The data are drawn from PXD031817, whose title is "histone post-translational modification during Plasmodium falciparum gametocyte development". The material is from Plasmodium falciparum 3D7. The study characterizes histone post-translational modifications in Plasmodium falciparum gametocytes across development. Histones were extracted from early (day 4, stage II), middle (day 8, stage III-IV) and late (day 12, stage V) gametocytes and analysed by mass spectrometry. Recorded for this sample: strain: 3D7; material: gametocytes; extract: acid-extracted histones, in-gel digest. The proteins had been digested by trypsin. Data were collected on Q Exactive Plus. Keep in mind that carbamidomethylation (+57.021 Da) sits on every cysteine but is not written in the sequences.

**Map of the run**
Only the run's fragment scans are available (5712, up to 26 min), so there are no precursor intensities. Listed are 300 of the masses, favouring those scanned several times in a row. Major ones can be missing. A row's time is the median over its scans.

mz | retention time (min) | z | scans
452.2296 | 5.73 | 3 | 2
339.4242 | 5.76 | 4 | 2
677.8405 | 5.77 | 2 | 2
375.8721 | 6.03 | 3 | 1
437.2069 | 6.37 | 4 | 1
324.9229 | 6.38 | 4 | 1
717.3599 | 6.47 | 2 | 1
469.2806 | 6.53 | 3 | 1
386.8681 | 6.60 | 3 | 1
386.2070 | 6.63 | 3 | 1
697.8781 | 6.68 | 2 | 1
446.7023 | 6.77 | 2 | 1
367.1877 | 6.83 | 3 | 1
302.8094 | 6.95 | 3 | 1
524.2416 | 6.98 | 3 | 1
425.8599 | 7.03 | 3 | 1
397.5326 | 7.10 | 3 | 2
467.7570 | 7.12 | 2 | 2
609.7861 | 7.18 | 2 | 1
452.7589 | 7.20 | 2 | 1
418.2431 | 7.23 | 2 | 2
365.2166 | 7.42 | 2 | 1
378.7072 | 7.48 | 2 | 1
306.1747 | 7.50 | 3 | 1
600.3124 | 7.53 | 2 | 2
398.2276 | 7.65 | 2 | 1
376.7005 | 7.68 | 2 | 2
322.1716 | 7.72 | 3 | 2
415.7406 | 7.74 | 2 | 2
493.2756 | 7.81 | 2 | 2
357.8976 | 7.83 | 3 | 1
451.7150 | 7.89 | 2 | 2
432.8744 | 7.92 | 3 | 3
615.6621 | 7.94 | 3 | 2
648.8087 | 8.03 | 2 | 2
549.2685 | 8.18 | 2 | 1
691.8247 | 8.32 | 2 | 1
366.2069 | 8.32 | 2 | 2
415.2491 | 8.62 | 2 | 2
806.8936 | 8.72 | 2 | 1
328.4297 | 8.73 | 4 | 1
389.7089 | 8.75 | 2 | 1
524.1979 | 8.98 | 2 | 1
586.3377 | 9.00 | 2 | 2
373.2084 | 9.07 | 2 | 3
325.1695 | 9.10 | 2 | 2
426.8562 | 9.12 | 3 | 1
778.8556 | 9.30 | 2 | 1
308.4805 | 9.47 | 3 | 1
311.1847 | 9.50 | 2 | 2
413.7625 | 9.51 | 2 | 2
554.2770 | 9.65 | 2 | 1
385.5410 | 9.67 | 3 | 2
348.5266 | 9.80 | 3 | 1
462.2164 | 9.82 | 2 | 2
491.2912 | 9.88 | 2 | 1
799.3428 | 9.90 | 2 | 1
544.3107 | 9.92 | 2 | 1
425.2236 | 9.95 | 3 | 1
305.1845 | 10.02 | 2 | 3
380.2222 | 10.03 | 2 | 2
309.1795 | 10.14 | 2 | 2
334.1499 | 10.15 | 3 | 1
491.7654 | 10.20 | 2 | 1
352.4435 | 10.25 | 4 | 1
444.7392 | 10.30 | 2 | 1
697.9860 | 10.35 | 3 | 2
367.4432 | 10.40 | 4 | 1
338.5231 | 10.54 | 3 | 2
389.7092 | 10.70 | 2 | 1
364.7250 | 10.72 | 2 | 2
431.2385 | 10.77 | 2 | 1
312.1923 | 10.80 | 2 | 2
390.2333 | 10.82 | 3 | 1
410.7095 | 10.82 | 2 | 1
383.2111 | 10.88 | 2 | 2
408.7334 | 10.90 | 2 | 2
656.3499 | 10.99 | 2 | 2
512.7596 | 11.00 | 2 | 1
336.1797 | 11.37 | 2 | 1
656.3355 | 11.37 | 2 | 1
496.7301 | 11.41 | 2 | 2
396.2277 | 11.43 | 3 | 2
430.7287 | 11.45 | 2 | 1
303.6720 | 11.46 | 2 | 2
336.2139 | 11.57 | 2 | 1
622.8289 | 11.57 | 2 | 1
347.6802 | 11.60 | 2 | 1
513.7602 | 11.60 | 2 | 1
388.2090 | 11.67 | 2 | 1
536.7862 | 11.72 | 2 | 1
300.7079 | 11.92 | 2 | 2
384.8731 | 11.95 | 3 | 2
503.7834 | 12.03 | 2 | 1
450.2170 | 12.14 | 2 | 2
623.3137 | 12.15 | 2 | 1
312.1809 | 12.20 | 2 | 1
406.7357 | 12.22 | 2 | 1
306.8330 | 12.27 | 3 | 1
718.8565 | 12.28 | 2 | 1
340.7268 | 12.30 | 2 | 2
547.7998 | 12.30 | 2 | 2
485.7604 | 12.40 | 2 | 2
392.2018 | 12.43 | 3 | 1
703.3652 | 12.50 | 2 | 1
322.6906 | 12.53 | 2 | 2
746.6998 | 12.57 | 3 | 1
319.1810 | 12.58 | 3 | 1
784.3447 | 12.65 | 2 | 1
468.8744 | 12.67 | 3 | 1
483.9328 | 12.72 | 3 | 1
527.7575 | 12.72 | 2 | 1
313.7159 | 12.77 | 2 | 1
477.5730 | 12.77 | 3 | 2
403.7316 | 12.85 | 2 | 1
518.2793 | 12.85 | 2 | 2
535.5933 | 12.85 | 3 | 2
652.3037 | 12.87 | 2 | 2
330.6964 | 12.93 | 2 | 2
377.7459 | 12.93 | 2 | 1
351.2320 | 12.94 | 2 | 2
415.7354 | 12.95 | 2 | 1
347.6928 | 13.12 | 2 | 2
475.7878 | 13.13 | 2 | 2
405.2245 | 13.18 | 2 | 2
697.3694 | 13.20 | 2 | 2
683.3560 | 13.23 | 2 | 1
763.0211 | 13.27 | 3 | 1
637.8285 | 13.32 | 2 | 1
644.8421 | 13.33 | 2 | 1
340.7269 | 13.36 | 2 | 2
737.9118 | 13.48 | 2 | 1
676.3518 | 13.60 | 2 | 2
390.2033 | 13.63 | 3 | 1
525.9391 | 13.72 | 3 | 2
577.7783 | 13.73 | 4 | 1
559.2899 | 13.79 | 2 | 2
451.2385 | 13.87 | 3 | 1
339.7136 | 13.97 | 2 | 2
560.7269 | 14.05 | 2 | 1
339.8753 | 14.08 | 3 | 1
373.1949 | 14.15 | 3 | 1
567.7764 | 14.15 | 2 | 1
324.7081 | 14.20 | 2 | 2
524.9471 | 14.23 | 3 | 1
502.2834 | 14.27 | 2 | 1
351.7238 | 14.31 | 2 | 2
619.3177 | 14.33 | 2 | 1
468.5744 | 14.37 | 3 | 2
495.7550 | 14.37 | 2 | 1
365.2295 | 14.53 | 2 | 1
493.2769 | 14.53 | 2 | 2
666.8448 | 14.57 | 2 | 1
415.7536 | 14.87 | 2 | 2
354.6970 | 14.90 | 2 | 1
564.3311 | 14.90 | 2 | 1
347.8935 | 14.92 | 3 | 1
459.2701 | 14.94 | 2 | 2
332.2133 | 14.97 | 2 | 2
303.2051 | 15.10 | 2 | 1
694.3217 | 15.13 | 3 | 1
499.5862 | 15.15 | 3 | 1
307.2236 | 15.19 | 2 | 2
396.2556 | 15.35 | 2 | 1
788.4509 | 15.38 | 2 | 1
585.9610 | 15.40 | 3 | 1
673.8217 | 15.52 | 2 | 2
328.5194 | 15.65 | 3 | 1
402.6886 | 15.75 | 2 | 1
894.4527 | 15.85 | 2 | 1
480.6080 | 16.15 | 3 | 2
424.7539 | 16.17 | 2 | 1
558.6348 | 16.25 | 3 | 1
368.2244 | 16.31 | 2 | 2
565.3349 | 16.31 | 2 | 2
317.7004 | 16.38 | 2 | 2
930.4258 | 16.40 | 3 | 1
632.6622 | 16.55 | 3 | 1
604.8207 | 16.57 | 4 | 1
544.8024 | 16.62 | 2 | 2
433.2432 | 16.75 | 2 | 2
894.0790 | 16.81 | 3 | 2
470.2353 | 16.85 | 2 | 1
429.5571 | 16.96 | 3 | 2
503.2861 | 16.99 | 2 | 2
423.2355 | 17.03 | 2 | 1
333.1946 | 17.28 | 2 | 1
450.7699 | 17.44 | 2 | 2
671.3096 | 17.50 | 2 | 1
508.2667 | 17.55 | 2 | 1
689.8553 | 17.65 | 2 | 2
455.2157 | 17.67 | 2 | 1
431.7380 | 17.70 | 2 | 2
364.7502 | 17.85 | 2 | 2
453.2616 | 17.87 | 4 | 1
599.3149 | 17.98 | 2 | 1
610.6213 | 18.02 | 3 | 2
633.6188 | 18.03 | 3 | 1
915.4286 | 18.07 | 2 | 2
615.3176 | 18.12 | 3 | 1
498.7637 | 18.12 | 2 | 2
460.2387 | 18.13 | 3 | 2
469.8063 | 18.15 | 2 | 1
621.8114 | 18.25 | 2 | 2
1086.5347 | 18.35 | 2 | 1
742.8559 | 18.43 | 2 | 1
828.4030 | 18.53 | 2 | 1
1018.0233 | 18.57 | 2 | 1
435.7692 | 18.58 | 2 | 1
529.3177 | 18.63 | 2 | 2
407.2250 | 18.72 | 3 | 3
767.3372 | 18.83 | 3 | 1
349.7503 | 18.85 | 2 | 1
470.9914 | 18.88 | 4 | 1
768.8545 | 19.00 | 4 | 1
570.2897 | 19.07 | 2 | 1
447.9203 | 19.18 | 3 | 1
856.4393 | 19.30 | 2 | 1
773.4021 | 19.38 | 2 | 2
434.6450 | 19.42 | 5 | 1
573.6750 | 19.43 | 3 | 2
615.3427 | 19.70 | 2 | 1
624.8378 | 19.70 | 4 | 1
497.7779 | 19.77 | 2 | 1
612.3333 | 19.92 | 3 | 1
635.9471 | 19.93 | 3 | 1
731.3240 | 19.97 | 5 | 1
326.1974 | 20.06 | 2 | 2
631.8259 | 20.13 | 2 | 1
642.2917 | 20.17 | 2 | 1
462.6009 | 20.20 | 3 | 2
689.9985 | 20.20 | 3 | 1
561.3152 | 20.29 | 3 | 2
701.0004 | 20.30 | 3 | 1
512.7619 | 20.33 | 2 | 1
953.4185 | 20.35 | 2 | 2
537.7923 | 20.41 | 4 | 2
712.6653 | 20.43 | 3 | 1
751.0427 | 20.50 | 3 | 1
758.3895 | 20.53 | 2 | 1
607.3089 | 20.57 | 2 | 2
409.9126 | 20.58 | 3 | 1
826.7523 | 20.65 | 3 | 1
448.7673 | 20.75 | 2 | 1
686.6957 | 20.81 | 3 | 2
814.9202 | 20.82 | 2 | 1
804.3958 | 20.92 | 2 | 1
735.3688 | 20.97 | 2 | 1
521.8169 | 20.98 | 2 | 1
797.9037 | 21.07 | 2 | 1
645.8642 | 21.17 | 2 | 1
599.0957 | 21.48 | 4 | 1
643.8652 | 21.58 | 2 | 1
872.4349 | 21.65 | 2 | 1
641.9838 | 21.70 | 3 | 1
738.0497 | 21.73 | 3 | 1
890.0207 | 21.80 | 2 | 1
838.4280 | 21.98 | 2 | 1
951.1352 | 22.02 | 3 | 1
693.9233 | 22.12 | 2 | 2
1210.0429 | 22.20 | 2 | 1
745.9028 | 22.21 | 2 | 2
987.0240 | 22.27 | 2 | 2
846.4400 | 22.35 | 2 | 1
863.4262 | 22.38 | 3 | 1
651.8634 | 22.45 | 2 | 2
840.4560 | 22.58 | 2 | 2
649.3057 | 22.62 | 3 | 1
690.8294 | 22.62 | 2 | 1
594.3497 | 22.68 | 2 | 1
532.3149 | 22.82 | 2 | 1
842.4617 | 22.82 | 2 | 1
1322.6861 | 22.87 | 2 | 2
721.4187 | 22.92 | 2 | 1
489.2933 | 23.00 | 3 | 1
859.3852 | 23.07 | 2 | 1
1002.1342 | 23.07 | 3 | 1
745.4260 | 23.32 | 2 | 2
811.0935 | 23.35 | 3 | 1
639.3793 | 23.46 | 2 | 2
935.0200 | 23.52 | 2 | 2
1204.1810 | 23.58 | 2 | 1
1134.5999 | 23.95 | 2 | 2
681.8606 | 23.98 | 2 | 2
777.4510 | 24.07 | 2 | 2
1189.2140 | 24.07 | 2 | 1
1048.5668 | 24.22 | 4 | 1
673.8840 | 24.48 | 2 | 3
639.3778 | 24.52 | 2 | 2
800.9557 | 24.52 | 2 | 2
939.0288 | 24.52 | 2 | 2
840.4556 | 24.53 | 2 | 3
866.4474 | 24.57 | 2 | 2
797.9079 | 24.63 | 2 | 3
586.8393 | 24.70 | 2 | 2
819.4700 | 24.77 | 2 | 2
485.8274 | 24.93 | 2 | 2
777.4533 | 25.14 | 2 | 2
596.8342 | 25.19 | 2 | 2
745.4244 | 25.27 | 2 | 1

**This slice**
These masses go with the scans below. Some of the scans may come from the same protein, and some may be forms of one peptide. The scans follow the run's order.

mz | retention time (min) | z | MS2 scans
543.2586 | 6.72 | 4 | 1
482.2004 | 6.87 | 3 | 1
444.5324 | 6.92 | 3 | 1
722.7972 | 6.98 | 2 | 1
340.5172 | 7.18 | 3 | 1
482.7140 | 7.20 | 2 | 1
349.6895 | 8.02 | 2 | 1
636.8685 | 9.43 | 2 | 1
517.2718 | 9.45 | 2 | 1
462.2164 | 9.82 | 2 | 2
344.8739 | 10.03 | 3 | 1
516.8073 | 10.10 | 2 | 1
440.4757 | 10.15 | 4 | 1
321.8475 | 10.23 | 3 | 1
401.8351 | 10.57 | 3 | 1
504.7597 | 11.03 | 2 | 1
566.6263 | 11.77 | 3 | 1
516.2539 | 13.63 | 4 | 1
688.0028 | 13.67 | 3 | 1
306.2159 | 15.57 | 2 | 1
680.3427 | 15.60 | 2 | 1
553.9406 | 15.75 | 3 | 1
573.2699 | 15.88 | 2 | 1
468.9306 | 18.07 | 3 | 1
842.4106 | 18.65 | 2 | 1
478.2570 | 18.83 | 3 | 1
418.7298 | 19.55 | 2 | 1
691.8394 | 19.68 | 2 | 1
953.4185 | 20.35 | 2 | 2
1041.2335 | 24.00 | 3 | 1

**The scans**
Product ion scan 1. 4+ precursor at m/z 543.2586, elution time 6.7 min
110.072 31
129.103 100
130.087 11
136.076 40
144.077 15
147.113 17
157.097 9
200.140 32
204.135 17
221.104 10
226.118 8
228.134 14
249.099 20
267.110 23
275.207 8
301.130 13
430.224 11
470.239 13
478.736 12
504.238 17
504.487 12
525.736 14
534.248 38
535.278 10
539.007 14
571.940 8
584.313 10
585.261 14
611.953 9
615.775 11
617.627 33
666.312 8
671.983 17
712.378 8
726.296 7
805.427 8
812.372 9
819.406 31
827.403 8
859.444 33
Rank 1: GVYHEEREETINKDHEGK
Estimated probability: 99%
Source protein: LETM1-like protein, putative (PF3D7_0417300, Q8I1R5)
Fragment annotation: 110.072 is imm H, 129.103 is a2, 130.087 is y1-NH3, 136.076 is imm Y, 147.113 is y1, 157.097 is b2, 200.140 is int. IN-CO, 204.135 is y2, 228.134 is int. IN, 249.099 is int. HE-H2O, 267.110 is int. HE, 301.130 is int. YH, 470.239 is y4, 504.238 is y16⁴⁺, 504.487 is y16⁴⁺ 13C, 539.007 is prec-NH3⁴⁺, 571.940 is y14³⁺, 585.261 is y5, 615.775 is b10²⁺, 617.627 is y15³⁺, 671.983 is y16³⁺, 827.403 is y7

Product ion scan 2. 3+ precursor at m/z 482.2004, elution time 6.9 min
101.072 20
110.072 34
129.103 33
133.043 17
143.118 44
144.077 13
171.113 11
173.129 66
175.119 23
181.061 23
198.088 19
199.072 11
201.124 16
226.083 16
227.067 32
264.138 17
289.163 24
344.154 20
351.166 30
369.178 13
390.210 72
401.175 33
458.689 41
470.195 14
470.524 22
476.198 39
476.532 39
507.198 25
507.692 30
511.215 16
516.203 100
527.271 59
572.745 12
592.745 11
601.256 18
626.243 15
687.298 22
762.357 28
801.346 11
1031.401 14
Rank 1: QDGLDDNCHTNR
Estimated probability: 99%
Source protein: Glideosome associated protein with multiple membrane spans 3 (PF3D7_1406800, Q8IM26)
Fragment annotation: 101.072 is a1, 110.072 is imm H, 133.043 is imm C(cam), 143.118 is int. GL-CO, 171.113 is int. GL, 175.119 is y1, 226.083 is b2-H2O, 227.067 is b2-NH3, 264.138 is y4²⁺, 289.163 is y2, 344.154 is y5²⁺, 390.210 is y3, 401.175 is y6²⁺, 458.689 is y7²⁺, 476.198 is prec-H2O³⁺, 476.532 is prec-H2O³⁺ 13C, 507.198 is y8-H2O²⁺, 507.692 is y8-NH3²⁺, 511.215 is b5-H2O, 516.203 is y8²⁺, 527.271 is y4, 572.745 is y9²⁺, 592.745 is y10-NH3²⁺, 601.256 is y10²⁺, 626.243 is b6-H2O, 687.298 is y5, 801.346 is y6, 1031.401 is y8

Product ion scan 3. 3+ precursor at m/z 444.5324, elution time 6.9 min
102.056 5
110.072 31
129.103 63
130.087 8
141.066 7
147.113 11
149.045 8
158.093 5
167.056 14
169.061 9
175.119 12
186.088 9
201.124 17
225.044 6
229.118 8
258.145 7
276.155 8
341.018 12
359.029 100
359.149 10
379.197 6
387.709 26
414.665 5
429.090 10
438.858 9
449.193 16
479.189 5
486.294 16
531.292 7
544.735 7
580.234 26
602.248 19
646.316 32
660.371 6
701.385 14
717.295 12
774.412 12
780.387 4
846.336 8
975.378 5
Rank 1: KDLEEHMCNR
Estimated probability: 99%
Source protein: Eukaryotic translation initiation factor 4E (PF3D7_0315100, O97266)
Fragment annotation: 102.056 is imm E, 110.072 is imm H, 158.093 is y1-NH3, 175.119 is y1, 359.149 is y5²⁺, 414.665 is y6-H2O²⁺, 438.858 is prec-NH3³⁺, 449.193 is y3, 479.189 is y7-H2O²⁺, 544.735 is y8²⁺, 580.234 is y4, 602.248 is y9²⁺, 717.295 is y5, 846.336 is y6, 975.378 is y7

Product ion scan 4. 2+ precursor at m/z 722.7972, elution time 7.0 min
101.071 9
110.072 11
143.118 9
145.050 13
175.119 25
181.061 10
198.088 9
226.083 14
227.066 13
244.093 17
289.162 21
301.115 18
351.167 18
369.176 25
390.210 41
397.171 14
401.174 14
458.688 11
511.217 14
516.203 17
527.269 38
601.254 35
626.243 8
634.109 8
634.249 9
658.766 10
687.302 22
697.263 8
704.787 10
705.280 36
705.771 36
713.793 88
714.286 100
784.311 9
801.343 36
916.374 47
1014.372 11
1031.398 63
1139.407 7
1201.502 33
Same neutral mass as scan 2, in a different charge state and at about the same time. The peaks in common include that scan's y4, y5, y6, y6²⁺, y7²⁺, y8, y8²⁺ and y10²⁺.
Rank 1: QDGLDDNCHTNR
Estimated probability: 99%
Source protein: Glideosome associated protein with multiple membrane spans 3 (PF3D7_1406800, Q8IM26)
Fragment annotation: 101.071 is a1, 110.072 is imm H, 175.119 is y1, 226.083 is b2-H2O, 227.066 is b2-NH3, 244.093 is b2, 289.162 is y2, 301.115 is b3, 390.210 is y3, 397.171 is b4-NH3, 401.174 is y6²⁺, 458.688 is y7²⁺, 511.217 is b5-H2O, 516.203 is y8²⁺, 527.269 is y4, 601.254 is y10²⁺, 626.243 is b6-H2O, 658.766 is y11²⁺, 687.302 is y5, 713.793 is prec-H2O²⁺, 714.286 is prec-NH3²⁺, 784.311 is y6-NH3, 801.343 is y6, 916.374 is y7, 1014.372 is y8-NH3, 1031.398 is y8, 1139.407 is b10-NH3, 1201.502 is y10

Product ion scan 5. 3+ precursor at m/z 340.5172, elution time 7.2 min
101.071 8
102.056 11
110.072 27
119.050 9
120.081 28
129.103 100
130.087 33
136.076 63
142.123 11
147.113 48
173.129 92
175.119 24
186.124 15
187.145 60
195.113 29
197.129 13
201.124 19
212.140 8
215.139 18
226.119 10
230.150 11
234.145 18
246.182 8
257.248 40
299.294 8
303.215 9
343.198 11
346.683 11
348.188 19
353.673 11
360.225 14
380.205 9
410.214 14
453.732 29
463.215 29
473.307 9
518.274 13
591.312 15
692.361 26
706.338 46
Rank 1: KTDDSLNVK
Estimated probability: 90%
Source protein: LETM1-like protein, putative (PF3D7_0417300, Q8I1R5)
Fragment annotation: 129.103 is y1-H2O, 130.087 is y1-NH3, 147.113 is y1, 212.140 is b2-H2O, 230.150 is b2, 246.182 is y2, 343.198 is y3-NH3, 360.225 is y3, 473.307 is y4

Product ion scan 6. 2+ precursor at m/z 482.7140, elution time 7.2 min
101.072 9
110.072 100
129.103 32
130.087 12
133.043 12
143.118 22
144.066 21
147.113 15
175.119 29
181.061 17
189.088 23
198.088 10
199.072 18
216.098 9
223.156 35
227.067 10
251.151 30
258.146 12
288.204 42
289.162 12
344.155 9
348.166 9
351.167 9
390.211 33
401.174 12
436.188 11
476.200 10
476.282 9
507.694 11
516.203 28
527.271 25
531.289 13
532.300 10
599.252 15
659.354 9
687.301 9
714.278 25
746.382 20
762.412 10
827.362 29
Rank 1: HLDYCEK
Estimated probability: 99%
Source protein: 60S ribosomal protein L2 (PF3D7_0516900, Q8I3T9)
Fragment annotation: 110.072 is imm H, 129.103 is y1-H2O, 130.087 is y1-NH3, 133.043 is imm C(cam), 147.113 is y1, 223.156 is a2, 251.151 is b2, 258.146 is y2-H2O, 348.166 is b3-H2O, 436.188 is y3, 599.252 is y4, 714.278 is y5, 827.362 is y6

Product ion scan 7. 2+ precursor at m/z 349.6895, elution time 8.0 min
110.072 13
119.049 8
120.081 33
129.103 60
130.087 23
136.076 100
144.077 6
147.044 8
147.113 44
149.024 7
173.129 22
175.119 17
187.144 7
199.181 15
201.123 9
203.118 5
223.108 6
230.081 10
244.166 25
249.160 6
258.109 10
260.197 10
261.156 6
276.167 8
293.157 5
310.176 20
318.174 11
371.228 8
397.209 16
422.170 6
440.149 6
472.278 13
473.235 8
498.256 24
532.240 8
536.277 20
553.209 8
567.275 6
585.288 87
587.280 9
Rank 1: unassigned

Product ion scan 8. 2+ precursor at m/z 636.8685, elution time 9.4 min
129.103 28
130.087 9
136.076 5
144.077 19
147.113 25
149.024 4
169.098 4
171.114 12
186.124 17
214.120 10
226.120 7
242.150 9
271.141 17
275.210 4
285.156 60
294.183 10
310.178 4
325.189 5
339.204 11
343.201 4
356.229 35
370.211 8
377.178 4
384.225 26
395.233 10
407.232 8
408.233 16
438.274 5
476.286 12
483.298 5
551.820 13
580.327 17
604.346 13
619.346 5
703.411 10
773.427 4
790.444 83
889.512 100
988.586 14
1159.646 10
Rank 1: IGNVVSVQSNKK
Estimated probability: 99%
Source protein: Eukaryotic translation initiation factor 5B (PF3D7_0607000, C6KSR8)
Fragment annotation: 129.103 is y1-H2O, 130.087 is y1-NH3, 147.113 is y1, 171.114 is b2, 186.124 is int. NV-CO, 214.120 is int. NV, 271.141 is int. GNV, 275.210 is y2, 285.156 is b3, 343.201 is y6-H2O²⁺, 356.229 is a4, 370.211 is int. GNVV, 384.225 is b4, 476.286 is y4, 483.298 is b5, 551.820 is y10²⁺, 580.327 is y11²⁺, 604.346 is y5, 703.411 is y6, 773.427 is y7-NH3, 790.444 is y7, 889.512 is y8, 988.586 is y9, 1159.646 is y11

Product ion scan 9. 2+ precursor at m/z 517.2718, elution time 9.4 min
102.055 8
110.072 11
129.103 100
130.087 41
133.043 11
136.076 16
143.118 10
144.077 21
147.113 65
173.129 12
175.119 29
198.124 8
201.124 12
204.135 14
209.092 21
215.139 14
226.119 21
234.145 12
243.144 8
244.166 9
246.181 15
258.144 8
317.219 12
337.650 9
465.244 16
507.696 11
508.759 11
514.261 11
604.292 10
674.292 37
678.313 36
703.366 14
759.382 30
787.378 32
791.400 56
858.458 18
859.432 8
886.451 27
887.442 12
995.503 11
Rank 1: NKIEECLK
Estimated probability: 60%
Source protein: Chaperone binding protein, putative (PF3D7_1334200, A0A5K1K963), if the peptide is right
Fragment annotation: 102.055 is imm E, 129.103 is y1-H2O, 130.087 is y1-NH3, 133.043 is imm C(cam), 147.113 is y1, 226.119 is b2-NH3, 243.144 is b2, 508.759 is prec-NH3²⁺, 678.313 is y5, 791.400 is y6, 859.432 is a7, 887.442 is b7

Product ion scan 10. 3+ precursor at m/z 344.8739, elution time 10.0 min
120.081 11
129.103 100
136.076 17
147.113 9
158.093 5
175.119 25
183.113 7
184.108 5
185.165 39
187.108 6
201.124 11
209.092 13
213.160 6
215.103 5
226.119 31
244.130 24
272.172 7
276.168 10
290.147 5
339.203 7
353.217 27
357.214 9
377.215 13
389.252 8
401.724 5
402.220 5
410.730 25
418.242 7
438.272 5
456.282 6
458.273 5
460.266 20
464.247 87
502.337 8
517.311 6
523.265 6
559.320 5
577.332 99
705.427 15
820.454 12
Rank 1: LVDKLSTTR
Estimated probability: 99%
Source protein: Eukaryotic translation initiation factor 4E (PF3D7_0315100, O97266)
Fragment annotation: 158.093 is y1-NH3, 175.119 is y1, 183.113 is int. LS-H2O, 185.165 is a2, 187.108 is int. VD-CO, 201.124 is int. LS, 213.160 is b2, 215.103 is int. VD, 244.130 is int. DK, 276.168 is y2, 353.217 is y6²⁺, 357.214 is int. DKL, 377.215 is y3, 401.724 is y7-H2O²⁺, 402.220 is y7-NH3²⁺, 410.730 is y7²⁺, 438.272 is b4-H2O, 456.282 is b4, 460.266 is y8²⁺, 464.247 is y4, 559.320 is y5-H2O, 577.332 is y5, 705.427 is y6, 820.454 is y7

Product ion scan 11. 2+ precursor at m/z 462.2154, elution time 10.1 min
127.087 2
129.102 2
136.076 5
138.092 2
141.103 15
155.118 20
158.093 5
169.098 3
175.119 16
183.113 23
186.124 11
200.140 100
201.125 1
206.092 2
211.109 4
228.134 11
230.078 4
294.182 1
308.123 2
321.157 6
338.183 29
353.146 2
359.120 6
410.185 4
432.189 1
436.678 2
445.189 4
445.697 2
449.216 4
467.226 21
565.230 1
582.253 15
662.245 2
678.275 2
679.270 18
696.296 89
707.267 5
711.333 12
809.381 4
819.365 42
Rank 1: NINDEYR
Estimated probability: 99%
Source protein: Glideosome associated protein with multiple membrane spans 3 (PF3D7_1406800, Q8IM26)
Fragment annotation: 136.076 is imm Y, 158.093 is y1-NH3, 175.119 is y1, 200.140 is a2, 211.109 is b2-NH3, 228.134 is b2, 230.078 is int. ND, 321.157 is y2-NH3, 338.183 is y2, 359.120 is int. NDE, 449.216 is y3-H2O, 467.226 is y3, 565.230 is y4-NH3, 582.253 is y4, 679.270 is y5-NH3, 696.296 is y5, 809.381 is y6

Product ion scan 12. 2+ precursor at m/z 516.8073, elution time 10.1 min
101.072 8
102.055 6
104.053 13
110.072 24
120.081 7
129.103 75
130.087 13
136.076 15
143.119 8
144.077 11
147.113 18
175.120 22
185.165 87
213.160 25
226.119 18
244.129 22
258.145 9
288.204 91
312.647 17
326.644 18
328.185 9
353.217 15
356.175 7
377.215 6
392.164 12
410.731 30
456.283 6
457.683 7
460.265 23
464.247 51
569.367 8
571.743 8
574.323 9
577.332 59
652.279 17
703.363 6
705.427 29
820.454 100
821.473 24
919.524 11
The same neutral mass as scan 10, in a different charge state and at about the same time. Shared peaks include scan 10's y3, y4, y5, y6, y6²⁺, y7, y7²⁺ and y8²⁺.
Rank 1: LVDKLSTTR
Estimated probability: 99%
Source protein: Eukaryotic translation initiation factor 4E (PF3D7_0315100, O97266)
Fragment annotation: 175.120 is y1, 185.165 is a2, 213.160 is b2, 244.129 is int. DK, 328.185 is b3, 353.217 is y6²⁺, 377.215 is y3, 410.731 is y7²⁺, 456.283 is b4, 460.265 is y8²⁺, 464.247 is y4, 569.367 is b5, 577.332 is y5, 705.427 is y6, 820.454 is y7, 919.524 is y8

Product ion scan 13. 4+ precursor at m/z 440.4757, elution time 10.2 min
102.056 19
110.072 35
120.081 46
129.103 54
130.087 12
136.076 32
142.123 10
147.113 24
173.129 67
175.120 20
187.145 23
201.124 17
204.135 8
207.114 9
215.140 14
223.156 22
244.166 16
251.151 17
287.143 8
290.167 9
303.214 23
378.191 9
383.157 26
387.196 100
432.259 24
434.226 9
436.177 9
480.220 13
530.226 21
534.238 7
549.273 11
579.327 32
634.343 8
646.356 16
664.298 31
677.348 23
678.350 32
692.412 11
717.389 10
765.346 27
Rank 1: HINDKSNEELFEKR
Estimated probability: 99%
Source protein: 26S proteasome regulatory subunit RPN6 (PF3D7_1402300, Q8IM66)
Fragment annotation: 102.056 is imm E, 110.072 is imm H, 120.081 is imm F, 175.120 is y1, 223.156 is a2, 251.151 is b2, 290.167 is y4²⁺, 303.214 is y2, 432.259 is y3, 480.220 is b4, 534.238 is b9²⁺, 579.327 is y4, 692.412 is y5

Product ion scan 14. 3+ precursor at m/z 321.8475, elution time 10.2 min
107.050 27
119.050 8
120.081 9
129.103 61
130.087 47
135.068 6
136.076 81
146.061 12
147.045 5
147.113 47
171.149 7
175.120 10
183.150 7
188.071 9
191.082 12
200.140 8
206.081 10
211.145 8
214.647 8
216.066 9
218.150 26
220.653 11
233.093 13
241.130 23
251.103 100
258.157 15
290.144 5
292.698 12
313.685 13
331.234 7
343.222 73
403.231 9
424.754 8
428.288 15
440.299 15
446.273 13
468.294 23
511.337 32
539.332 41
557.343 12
Rank 1: DYTRPLAK
Estimated probability: 99%
Source protein: Eukaryotic translation initiation factor 4E (PF3D7_0315100, O97266)
Fragment annotation: 129.103 is y1-H2O, 130.087 is y1-NH3, 136.076 is imm Y, 147.113 is y1, 183.150 is int. PL-CO, 200.140 is y2-H2O, 211.145 is int. PL, 214.647 is y4²⁺, 218.150 is y2, 251.103 is a2, 258.157 is int. TR, 292.698 is y5²⁺, 331.234 is y3, 343.222 is y6²⁺, 424.754 is y7²⁺, 428.288 is y4, 468.294 is int. TRPL

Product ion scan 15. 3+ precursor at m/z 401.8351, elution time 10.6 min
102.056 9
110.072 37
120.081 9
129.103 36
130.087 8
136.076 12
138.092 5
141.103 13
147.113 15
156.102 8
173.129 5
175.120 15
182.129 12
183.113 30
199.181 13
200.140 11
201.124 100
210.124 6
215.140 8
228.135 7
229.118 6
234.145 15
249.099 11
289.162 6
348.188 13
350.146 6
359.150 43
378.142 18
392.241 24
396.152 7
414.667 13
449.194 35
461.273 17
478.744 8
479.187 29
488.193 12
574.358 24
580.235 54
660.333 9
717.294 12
Against scan 3, this peptide measures about 128.09 Da lighter. The peaks in common include that scan's y1, y3, y4, y5 and y5²⁺.
Rank 1: DLEEHMCNR
Estimated probability: 99%
Source protein: Eukaryotic translation initiation factor 4E (PF3D7_0315100, O97266)
Fragment annotation: 102.056 is imm E, 110.072 is imm H, 175.120 is y1, 201.124 is a2, 229.118 is b2, 289.162 is y2, 359.150 is y5²⁺, 378.142 is int. EEH-H2O, 396.152 is int. EEH, 414.667 is y6-H2O²⁺, 449.194 is y3, 479.187 is y7-H2O²⁺, 488.193 is y7²⁺, 580.235 is y4, 717.294 is y5

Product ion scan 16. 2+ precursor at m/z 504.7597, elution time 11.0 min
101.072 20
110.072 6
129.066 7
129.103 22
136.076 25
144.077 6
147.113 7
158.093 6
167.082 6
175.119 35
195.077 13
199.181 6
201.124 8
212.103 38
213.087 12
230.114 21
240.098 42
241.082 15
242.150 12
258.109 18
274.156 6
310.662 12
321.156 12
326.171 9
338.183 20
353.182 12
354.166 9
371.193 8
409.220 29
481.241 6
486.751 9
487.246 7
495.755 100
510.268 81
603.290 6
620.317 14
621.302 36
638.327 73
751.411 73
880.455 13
Rank 1: QEIQTAYR
Estimated probability: 99%
Source protein: DnaJ protein, putative (PF3D7_0919100, Q8I2W2)
Fragment annotation: 101.072 is a1, 136.076 is imm Y, 158.093 is y1-NH3, 175.119 is y1, 230.114 is a2, 240.098 is b2-H2O, 241.082 is b2-NH3, 242.150 is int. IQ, 258.109 is b2, 310.662 is y5-H2O²⁺, 321.156 is y2-NH3, 338.183 is y2, 353.182 is b3-H2O, 354.166 is b3-NH3, 371.193 is b3, 409.220 is y3, 481.241 is b4-H2O, 495.755 is prec-H2O²⁺, 510.268 is y4, 620.317 is y5-H2O, 621.302 is y5-NH3, 638.327 is y5, 751.411 is y6, 880.455 is y7

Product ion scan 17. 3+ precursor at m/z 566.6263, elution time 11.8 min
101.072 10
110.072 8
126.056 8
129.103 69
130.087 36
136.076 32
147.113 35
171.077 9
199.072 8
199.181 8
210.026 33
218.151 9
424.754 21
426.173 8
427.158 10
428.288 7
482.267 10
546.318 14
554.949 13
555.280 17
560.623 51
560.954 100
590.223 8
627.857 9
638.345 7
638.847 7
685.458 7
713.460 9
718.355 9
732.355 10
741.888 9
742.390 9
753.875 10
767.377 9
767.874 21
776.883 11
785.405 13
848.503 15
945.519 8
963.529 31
Against scan 14, the neutral mass is about 734.34 Da heavier. Shared peaks include scan 14's y1, y2, y4 and y7²⁺.
Rank 1: QSNNYKDYTRPLAK
Estimated probability: 99%
Source protein: Eukaryotic translation initiation factor 4E (PF3D7_0315100, O97266)
Fragment annotation: 101.072 is a1, 129.103 is y1-H2O, 130.087 is y1-NH3, 136.076 is imm Y, 147.113 is y1, 199.072 is b2-NH3, 218.151 is y2, 424.754 is y7²⁺, 426.173 is b4-H2O, 427.158 is b4-NH3, 428.288 is y4, 482.267 is y8²⁺, 546.318 is y9²⁺, 560.623 is prec-H2O³⁺, 560.954 is prec-NH3³⁺, 590.223 is b5-NH3, 732.355 is b12-NH3²⁺, 741.888 is y12²⁺, 742.390 is y12²⁺ 13C, 767.377 is b13-H2O²⁺, 767.874 is b13-NH3²⁺, 776.883 is y13-NH3²⁺, 785.405 is y13²⁺, 848.503 is y7, 945.519 is y8-H2O, 963.529 is y8

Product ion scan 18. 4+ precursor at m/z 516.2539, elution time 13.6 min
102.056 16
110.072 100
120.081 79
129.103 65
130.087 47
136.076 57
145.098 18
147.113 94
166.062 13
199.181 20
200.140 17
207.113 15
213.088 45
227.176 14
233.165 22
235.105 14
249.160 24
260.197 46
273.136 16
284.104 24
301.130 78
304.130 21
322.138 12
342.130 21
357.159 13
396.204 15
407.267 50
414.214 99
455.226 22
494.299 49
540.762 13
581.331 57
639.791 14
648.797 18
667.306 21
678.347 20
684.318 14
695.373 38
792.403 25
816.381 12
Rank 1: IYHPDKNPDESANSSFIK
Estimated probability: 99%
Source protein: DnaJ protein, putative (PF3D7_0919100, Q8I2W2)
Fragment annotation: 102.056 is imm E, 110.072 is imm H, 120.081 is imm F, 129.103 is y1-H2O, 130.087 is y1-NH3, 136.076 is imm Y, 147.113 is y1, 213.088 is int. PD, 249.160 is a2, 260.197 is y2, 273.136 is int. YH-CO, 301.130 is int. YH, 304.130 is int. SSF-H2O, 322.138 is int. SSF, 342.130 is int. PDE, 396.204 is b3-H2O, 407.267 is y3, 414.214 is b3, 455.226 is int. PDKN, 494.299 is y4, 540.762 is b9²⁺, 581.331 is y5, 639.791 is b11-H2O²⁺, 648.797 is b11²⁺, 667.306 is int. PDKNPD, 678.347 is y6-NH3, 684.318 is b12²⁺, 695.373 is y6, 816.381 is y15-NH3²⁺

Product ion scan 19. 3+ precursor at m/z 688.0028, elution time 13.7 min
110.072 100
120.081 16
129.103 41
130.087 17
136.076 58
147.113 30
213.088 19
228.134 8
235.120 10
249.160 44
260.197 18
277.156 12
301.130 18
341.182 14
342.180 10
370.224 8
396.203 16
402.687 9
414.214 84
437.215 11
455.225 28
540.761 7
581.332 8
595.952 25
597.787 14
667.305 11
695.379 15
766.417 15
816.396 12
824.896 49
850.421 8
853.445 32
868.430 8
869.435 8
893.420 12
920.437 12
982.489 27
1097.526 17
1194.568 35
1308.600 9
Same neutral mass as scan 18, in a different charge state and at about the same time. Recurring here: that scan's b3, b9²⁺, y1, y2, y5 and y6.
Rank 1: IYHPDKNPDESANSSFIK
Estimated probability: 99%
Source protein: DnaJ protein, putative (PF3D7_0919100, Q8I2W2)
Fragment annotation: 110.072 is imm H, 120.081 is imm F, 129.103 is y1-H2O, 130.087 is y1-NH3, 136.076 is imm Y, 147.113 is y1, 213.088 is int. PD, 235.120 is int. HP, 249.160 is a2, 260.197 is y2, 277.156 is b2, 301.130 is int. YH, 341.182 is int. PDK, 396.203 is b3-H2O, 414.214 is b3, 455.225 is int. PDKN, 540.761 is b9²⁺, 581.332 is y5, 595.952 is y16³⁺, 597.787 is y11²⁺, 667.305 is int. PDKNPD, 695.379 is y6, 766.417 is y7, 824.896 is y15²⁺, 850.421 is b7-H2O, 853.445 is y8, 868.430 is b7, 869.435 is b7 13C, 893.420 is y16²⁺, 982.489 is y9, 1194.568 is y11, 1308.600 is y12

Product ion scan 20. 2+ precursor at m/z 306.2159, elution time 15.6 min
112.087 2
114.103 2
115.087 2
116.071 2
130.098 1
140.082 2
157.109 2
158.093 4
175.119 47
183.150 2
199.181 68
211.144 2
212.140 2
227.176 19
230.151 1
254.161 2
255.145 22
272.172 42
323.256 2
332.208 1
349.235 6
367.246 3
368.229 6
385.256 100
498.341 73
Rank 1: not identified

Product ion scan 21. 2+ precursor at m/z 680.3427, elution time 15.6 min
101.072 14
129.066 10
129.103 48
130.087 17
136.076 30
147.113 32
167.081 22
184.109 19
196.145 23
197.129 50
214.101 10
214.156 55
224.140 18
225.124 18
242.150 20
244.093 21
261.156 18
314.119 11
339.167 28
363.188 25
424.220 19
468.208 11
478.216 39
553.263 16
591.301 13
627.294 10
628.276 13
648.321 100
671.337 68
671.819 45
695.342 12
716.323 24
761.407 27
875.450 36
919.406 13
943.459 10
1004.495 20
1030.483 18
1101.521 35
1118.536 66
Rank 1: QLNENIGIDSEK
Estimated probability: 99%
Source protein: LETM1-like protein, putative (PF3D7_0417300, Q8I1R5)
Fragment annotation: 101.072 is a1, 129.103 is y1-H2O, 130.087 is y1-NH3, 147.113 is y1, 214.156 is a2, 224.140 is b2-H2O, 225.124 is b2-NH3, 242.150 is b2, 244.093 is int. NE, 339.167 is b3-NH3, 363.188 is y3, 468.208 is b4-NH3, 478.216 is y4, 591.301 is y5, 648.321 is y6, 671.337 is prec-H2O²⁺, 695.342 is b6-NH3, 761.407 is y7, 875.450 is y8, 1004.495 is y9, 1118.536 is y10
Probable second peptide in the scan: QMASNLYEYNK [z=2] - 261.156 is y2, 424.220 is y3, 553.263 is y4, 716.323 is y5, 943.459 is y7, 1030.483 is y8, 1101.521 is y9

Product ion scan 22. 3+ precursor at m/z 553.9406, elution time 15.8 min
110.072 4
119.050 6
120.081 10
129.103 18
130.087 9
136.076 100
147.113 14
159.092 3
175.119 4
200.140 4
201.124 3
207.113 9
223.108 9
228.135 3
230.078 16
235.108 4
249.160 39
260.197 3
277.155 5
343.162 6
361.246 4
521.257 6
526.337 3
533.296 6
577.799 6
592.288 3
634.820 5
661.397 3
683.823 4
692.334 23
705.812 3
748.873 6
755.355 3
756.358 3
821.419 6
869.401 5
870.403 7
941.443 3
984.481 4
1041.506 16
Rank 1: YIDNLGYCKGDTIK
Estimated probability: 99%
Source protein: Plasmodium RESA N-terminal domain-containing protein (PF3D7_0424600, Q8IFM0)
Fragment annotation: 129.103 is y1-H2O, 130.087 is y1-NH3, 136.076 is imm Y, 147.113 is y1, 200.140 is int. NL-CO, 228.135 is int. NL, 230.078 is int. DN, 249.160 is a2, 260.197 is y2, 277.155 is b2, 343.162 is int. IDN, 361.246 is y3, 521.257 is y9²⁺, 533.296 is y5, 577.799 is y10²⁺, 634.820 is y11²⁺, 683.823 is y12-NH3²⁺, 692.334 is y12²⁺, 748.873 is y13²⁺, 821.419 is y7, 984.481 is y8, 1041.506 is y9

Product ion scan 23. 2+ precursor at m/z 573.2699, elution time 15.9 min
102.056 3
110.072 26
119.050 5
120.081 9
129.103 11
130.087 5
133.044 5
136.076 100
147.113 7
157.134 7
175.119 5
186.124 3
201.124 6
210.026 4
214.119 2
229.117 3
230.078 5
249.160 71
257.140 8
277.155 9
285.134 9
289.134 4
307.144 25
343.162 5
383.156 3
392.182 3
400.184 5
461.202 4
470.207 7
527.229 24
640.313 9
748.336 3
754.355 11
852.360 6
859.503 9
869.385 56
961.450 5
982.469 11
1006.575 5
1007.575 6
Relative to scan 22, this peptide measures about 514.27 Da lighter. The peaks in common include that scan's b2 and y1. Shifted by that mass: scan 22's y7 to 307.144 (y2 here), y8 to 470.207 (y3 here), y9 to 527.229 (y4 here).
Rank 1: YIDNLGYCK
Estimated probability: 99%
Source protein: Plasmodium RESA N-terminal domain-containing protein (PF3D7_0424600, Q8IFM0)
Fragment annotation: 129.103 is y1-H2O, 130.087 is y1-NH3, 133.044 is imm C(cam), 136.076 is imm Y, 147.113 is y1, 201.124 is int. ID-CO, 229.117 is int. ID, 230.078 is int. DN, 249.160 is a2, 277.155 is b2, 289.134 is y2-H2O, 307.144 is y2, 343.162 is int. IDN, 392.182 is b3, 400.184 is int. DNLG, 470.207 is y3, 527.229 is y4, 640.313 is y5, 754.355 is y6, 852.360 is y7-NH3, 869.385 is y7, 982.469 is y8

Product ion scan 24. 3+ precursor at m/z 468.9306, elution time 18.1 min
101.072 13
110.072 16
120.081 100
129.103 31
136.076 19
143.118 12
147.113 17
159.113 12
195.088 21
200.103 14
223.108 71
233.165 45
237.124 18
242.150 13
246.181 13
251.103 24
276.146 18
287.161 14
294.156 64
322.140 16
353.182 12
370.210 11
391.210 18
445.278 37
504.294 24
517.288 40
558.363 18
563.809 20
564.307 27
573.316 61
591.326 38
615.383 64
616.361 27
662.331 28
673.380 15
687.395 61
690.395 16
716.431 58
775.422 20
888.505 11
Rank 1: FLQQLIEEKEK
Estimated probability: 90%
Source protein: LETM1-like protein, putative (PF3D7_0417300, Q8I1R5)
Fragment annotation: 101.072 is imm Q, 120.081 is imm F, 129.103 is y1-H2O, 147.113 is y1, 233.165 is a2, 370.210 is int. LQQ, 563.809 is y9-H2O²⁺, 564.307 is y9-NH3²⁺, 662.331 is y5, 775.422 is y6, 888.505 is y7

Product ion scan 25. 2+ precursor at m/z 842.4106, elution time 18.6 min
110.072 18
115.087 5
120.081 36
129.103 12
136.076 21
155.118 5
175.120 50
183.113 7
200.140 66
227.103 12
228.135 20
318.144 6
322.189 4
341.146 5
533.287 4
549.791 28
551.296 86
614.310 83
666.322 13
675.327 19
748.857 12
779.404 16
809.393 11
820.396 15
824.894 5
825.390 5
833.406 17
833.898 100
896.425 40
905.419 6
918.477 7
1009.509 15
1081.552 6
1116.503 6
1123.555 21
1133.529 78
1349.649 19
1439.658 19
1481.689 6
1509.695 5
Rank 1: NINDEYRLDQTFR
Estimated probability: 99%
Source protein: Glideosome associated protein with multiple membrane spans 3 (PF3D7_1406800, Q8IM26)
Fragment annotation: 120.081 is imm F, 136.076 is imm Y, 175.120 is y1, 200.140 is a2, 228.135 is b2, 322.189 is y2, 533.287 is y4-H2O, 549.791 is y8²⁺, 551.296 is y4, 614.310 is y9²⁺, 666.322 is y5, 779.404 is y6, 833.406 is prec-H2O²⁺, 833.898 is prec-NH3²⁺, 905.419 is b7, 918.477 is y7-NH3, 1081.552 is y8-NH3, 1116.503 is b9-NH3, 1133.529 is b9, 1439.658 is y11-NH3, 1509.695 is b12
Probable second peptide in the scan: TSFPENLSSNAQYAR [z=2] - 809.393 is y7, 896.425 is y8, 1009.509 is y9, 1123.555 is y10, 1349.649 is y12

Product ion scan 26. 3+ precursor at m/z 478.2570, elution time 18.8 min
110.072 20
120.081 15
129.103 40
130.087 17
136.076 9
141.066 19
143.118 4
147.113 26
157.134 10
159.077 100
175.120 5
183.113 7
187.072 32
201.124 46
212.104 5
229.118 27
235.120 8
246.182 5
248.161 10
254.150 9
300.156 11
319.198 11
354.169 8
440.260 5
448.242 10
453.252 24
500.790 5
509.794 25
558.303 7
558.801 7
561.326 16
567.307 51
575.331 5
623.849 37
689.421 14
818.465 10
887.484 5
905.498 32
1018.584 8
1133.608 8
Rank 1: DAIDLSEKLEATK
Estimated probability: 99%
Source protein: Eukaryotic translation initiation factor 4E (PF3D7_0315100, O97266)
Fragment annotation: 129.103 is y1-H2O, 130.087 is y1-NH3, 147.113 is y1, 159.077 is a2, 183.113 is int. LS-H2O, 187.072 is b2, 201.124 is int. LS, 229.118 is int. ID, 248.161 is y2, 300.156 is b3, 319.198 is y3, 448.242 is y4, 453.252 is y8²⁺, 500.790 is y9-H2O²⁺, 509.794 is y9²⁺, 558.303 is y10-H2O²⁺, 558.801 is y10-H2O²⁺ 13C, 561.326 is y5, 567.307 is y10²⁺, 623.849 is y11²⁺, 689.421 is y6, 818.465 is y7, 887.484 is y8-H2O, 905.498 is y8, 1018.584 is y9, 1133.608 is y10

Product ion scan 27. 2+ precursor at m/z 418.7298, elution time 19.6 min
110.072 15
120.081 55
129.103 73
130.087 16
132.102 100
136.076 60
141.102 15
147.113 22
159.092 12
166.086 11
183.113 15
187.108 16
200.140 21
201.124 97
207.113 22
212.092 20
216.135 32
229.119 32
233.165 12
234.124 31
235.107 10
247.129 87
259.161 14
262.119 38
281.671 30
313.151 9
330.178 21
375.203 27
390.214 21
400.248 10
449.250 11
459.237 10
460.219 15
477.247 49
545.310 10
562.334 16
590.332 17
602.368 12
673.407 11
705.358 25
Rank 1: SKNFIDI
Estimated probability: 95%
Source protein: Plasmodium RESA N-terminal domain-containing protein (PF3D7_0424600, Q8IFM0)
Fragment annotation: 120.081 is imm F, 132.102 is y1, 216.135 is b2, 229.119 is y2-H2O, 234.124 is int. NF-CO, 247.129 is y2, 262.119 is int. NF, 313.151 is b3-NH3, 330.178 is b3, 375.203 is int. NFI, 390.214 is int. KNF, 449.250 is a4, 459.237 is b4-H2O, 460.219 is b4-NH3, 477.247 is b4, 562.334 is a5, 590.332 is b5, 705.358 is b6

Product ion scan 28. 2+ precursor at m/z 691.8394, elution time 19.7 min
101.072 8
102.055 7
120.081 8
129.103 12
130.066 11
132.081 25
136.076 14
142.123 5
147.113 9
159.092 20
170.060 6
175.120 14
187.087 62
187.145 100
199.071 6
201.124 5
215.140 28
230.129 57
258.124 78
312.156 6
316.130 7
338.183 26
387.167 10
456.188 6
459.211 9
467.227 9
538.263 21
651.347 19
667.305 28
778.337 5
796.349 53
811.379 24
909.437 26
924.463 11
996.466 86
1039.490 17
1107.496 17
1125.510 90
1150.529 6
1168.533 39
Rank 1: TIEDLCGGNYLK
Estimated probability: 99%
Source protein: 26S proteasome regulatory subunit RPN6 (PF3D7_1402300, Q8IM66)
Fragment annotation: 102.055 is imm E, 129.103 is y1-H2O, 136.076 is imm Y, 147.113 is y1, 187.145 is a2, 215.140 is b2, 459.211 is b4, 651.347 is y6, 811.379 is y7, 924.463 is y8, 1039.490 is y9, 1150.529 is y10-H2O, 1168.533 is y10

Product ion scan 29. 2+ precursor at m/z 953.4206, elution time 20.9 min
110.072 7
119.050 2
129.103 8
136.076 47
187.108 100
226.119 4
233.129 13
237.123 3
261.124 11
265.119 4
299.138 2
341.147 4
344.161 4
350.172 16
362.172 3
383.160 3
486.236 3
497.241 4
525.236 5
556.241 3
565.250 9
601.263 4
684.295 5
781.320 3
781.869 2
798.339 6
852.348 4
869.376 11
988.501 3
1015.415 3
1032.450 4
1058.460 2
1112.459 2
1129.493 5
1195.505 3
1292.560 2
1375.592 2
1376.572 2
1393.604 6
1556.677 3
Rank 1: YTPYPQDTNQNAYYPA
Estimated probability: 90%
Source protein: Glideosome associated protein with multiple membrane spans 3 (PF3D7_1406800, Q8IM26)
Fragment annotation: 136.076 is imm Y, 187.108 is y2, 226.119 is int. PQ, 233.129 is int. PY-CO, 237.123 is a2, 261.124 is int. PY, 265.119 is b2, 341.147 is int. PQD, 344.161 is b3-H2O, 350.172 is y3, 362.172 is b3, 486.236 is int. PYPQ, 497.241 is a4, 525.236 is b4, 556.241 is int. PQDTN, 601.263 is int. PYPQD, 684.295 is int. PQDTNQ, 1375.592 is b12-H2O, 1376.572 is b12-NH3, 1393.604 is b12, 1556.677 is b13

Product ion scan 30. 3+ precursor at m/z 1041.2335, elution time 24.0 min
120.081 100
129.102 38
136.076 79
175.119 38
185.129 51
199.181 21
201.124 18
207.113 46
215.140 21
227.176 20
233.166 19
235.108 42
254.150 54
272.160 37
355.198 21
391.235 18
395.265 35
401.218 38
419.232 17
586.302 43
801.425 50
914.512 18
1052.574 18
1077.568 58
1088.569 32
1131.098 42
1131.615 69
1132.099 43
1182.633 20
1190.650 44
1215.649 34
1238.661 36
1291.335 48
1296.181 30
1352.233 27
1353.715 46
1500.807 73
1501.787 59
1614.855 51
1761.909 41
Rank 1: LASFLDTISATLQFIFYLYISKFYTR
Estimated probability: 90%
Source protein: Glideosome associated protein with multiple membrane spans 3 (PF3D7_1406800, Q8IM26)
Fragment annotation: 120.081 is imm F, 136.076 is imm Y, 175.119 is y1, 185.129 is b2, 201.124 is int. IS, 207.113 is int. SF-CO, 215.140 is int. TI, 235.108 is int. SF, 254.150 is b3-H2O, 272.160 is b3, 391.235 is a4, 401.218 is y6²⁺, 419.232 is b4, 586.302 is y4, 801.425 is y6, 914.512 is y7, 1077.568 is y8, 1131.098 is y18²⁺, 1190.650 is y9, 1215.649 is b12-H2O, 1352.233 is y22²⁺, 1353.715 is y10, 1500.807 is y11

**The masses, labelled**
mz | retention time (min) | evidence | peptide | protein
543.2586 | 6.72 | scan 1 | GVYHEEREETINKDHEGK | LETM1-like protein, putative (Q8I1R5)
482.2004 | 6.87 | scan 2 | QDGLDDNCHTNR | Glideosome associated protein with multiple membrane spans 3 (Q8IM26)
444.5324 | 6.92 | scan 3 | KDLEEHMCNR | Eukaryotic translation initiation factor 4E (O97266)
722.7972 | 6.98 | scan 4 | QDGLDDNCHTNR | Glideosome associated protein with multiple membrane spans 3 (Q8IM26)
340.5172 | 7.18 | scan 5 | KTDDSLNVK | LETM1-like protein, putative (Q8I1R5)
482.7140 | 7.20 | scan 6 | HLDYCEK | 60S ribosomal protein L2 (Q8I3T9)
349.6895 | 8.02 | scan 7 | unlabelled | -
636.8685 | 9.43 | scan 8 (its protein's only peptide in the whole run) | IGNVVSVQSNKK | Eukaryotic translation initiation factor 5B (C6KSR8) (rests on one peptide)
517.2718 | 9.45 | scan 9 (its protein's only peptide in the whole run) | NKIEECLK (uncertain) | Chaperone binding protein, putative (A0A5K1K963), if the peptide is right (rests on one peptide)
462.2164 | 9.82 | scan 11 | NINDEYR | Glideosome associated protein with multiple membrane spans 3 (Q8IM26)
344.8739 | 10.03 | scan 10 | LVDKLSTTR | Eukaryotic translation initiation factor 4E (O97266)
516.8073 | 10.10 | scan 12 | LVDKLSTTR | Eukaryotic translation initiation factor 4E (O97266)
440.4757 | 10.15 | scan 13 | HINDKSNEELFEKR | 26S proteasome regulatory subunit RPN6 (Q8IM66)
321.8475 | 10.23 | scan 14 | DYTRPLAK | Eukaryotic translation initiation factor 4E (O97266)
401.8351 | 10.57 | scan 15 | DLEEHMCNR | Eukaryotic translation initiation factor 4E (O97266)
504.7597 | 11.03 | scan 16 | QEIQTAYR | DnaJ protein, putative (Q8I2W2)
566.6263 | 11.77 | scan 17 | QSNNYKDYTRPLAK | Eukaryotic translation initiation factor 4E (O97266)
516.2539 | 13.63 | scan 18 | IYHPDKNPDESANSSFIK | DnaJ protein, putative (Q8I2W2)
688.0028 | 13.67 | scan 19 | IYHPDKNPDESANSSFIK | DnaJ protein, putative (Q8I2W2)
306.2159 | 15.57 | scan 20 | unlabelled | -
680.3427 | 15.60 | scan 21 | QLNENIGIDSEK | LETM1-like protein, putative (Q8I1R5)
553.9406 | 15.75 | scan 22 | YIDNLGYCKGDTIK | Plasmodium RESA N-terminal domain-containing protein (Q8IFM0)
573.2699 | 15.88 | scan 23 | YIDNLGYCK | Plasmodium RESA N-terminal domain-containing protein (Q8IFM0)
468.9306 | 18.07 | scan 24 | FLQQLIEEKEK | LETM1-like protein, putative (Q8I1R5)
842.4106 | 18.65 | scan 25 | NINDEYRLDQTFR | Glideosome associated protein with multiple membrane spans 3 (Q8IM26)
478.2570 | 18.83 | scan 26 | DAIDLSEKLEATK | Eukaryotic translation initiation factor 4E (O97266)
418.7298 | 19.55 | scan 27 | SKNFIDI | Plasmodium RESA N-terminal domain-containing protein (Q8IFM0)
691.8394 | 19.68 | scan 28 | TIEDLCGGNYLK | 26S proteasome regulatory subunit RPN6 (Q8IM66)
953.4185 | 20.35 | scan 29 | YTPYPQDTNQNAYYPA | Glideosome associated protein with multiple membrane spans 3 (Q8IM26)
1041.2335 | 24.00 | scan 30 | LASFLDTISATLQFIFYLYISKFYTR | Glideosome associated protein with multiple membrane spans 3 (Q8IM26)

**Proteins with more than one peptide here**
- Scans 1, 5, 21 and 24: 4 peptides of LETM1-like protein, putative (PF3D7_0417300, Q8I1R5). These scans cover residues 220-237, 429-451 and 793-801 of its 802 residues.
- Scans 2, 4, 11, 25, 29 and 30: 5 peptides of Glideosome associated protein with multiple membrane spans 3 (PF3D7_1406800, Q8IM26). These scans cover residues 7-18, 65-77, 120-145 and 269-284 of its 284 residues.
- Scans 3, 10, 12, 14, 15, 17 and 26: 6 peptides of Eukaryotic translation initiation factor 4E (PF3D7_0315100, O97266). These scans cover residues 12-24, 50-63, 167-175 and 199-208 of its 227 residues.
- Scans 13 and 28: 2 peptides of 26S proteasome regulatory subunit RPN6 (PF3D7_1402300, Q8IM66). These scans cover residues 21-32 and 56-69 of its 666 residues.
- Scans 16, 18 and 19: 2 peptides of DnaJ protein, putative (PF3D7_0919100, Q8I2W2). These scans cover residues 67-74 and 79-96 of its 370 residues.
- Scans 22, 23 and 27: 3 peptides of Plasmodium RESA N-terminal domain-containing protein (PF3D7_0424600, Q8IFM0). These scans cover residues 180-193 and 303-309 of its 309 residues.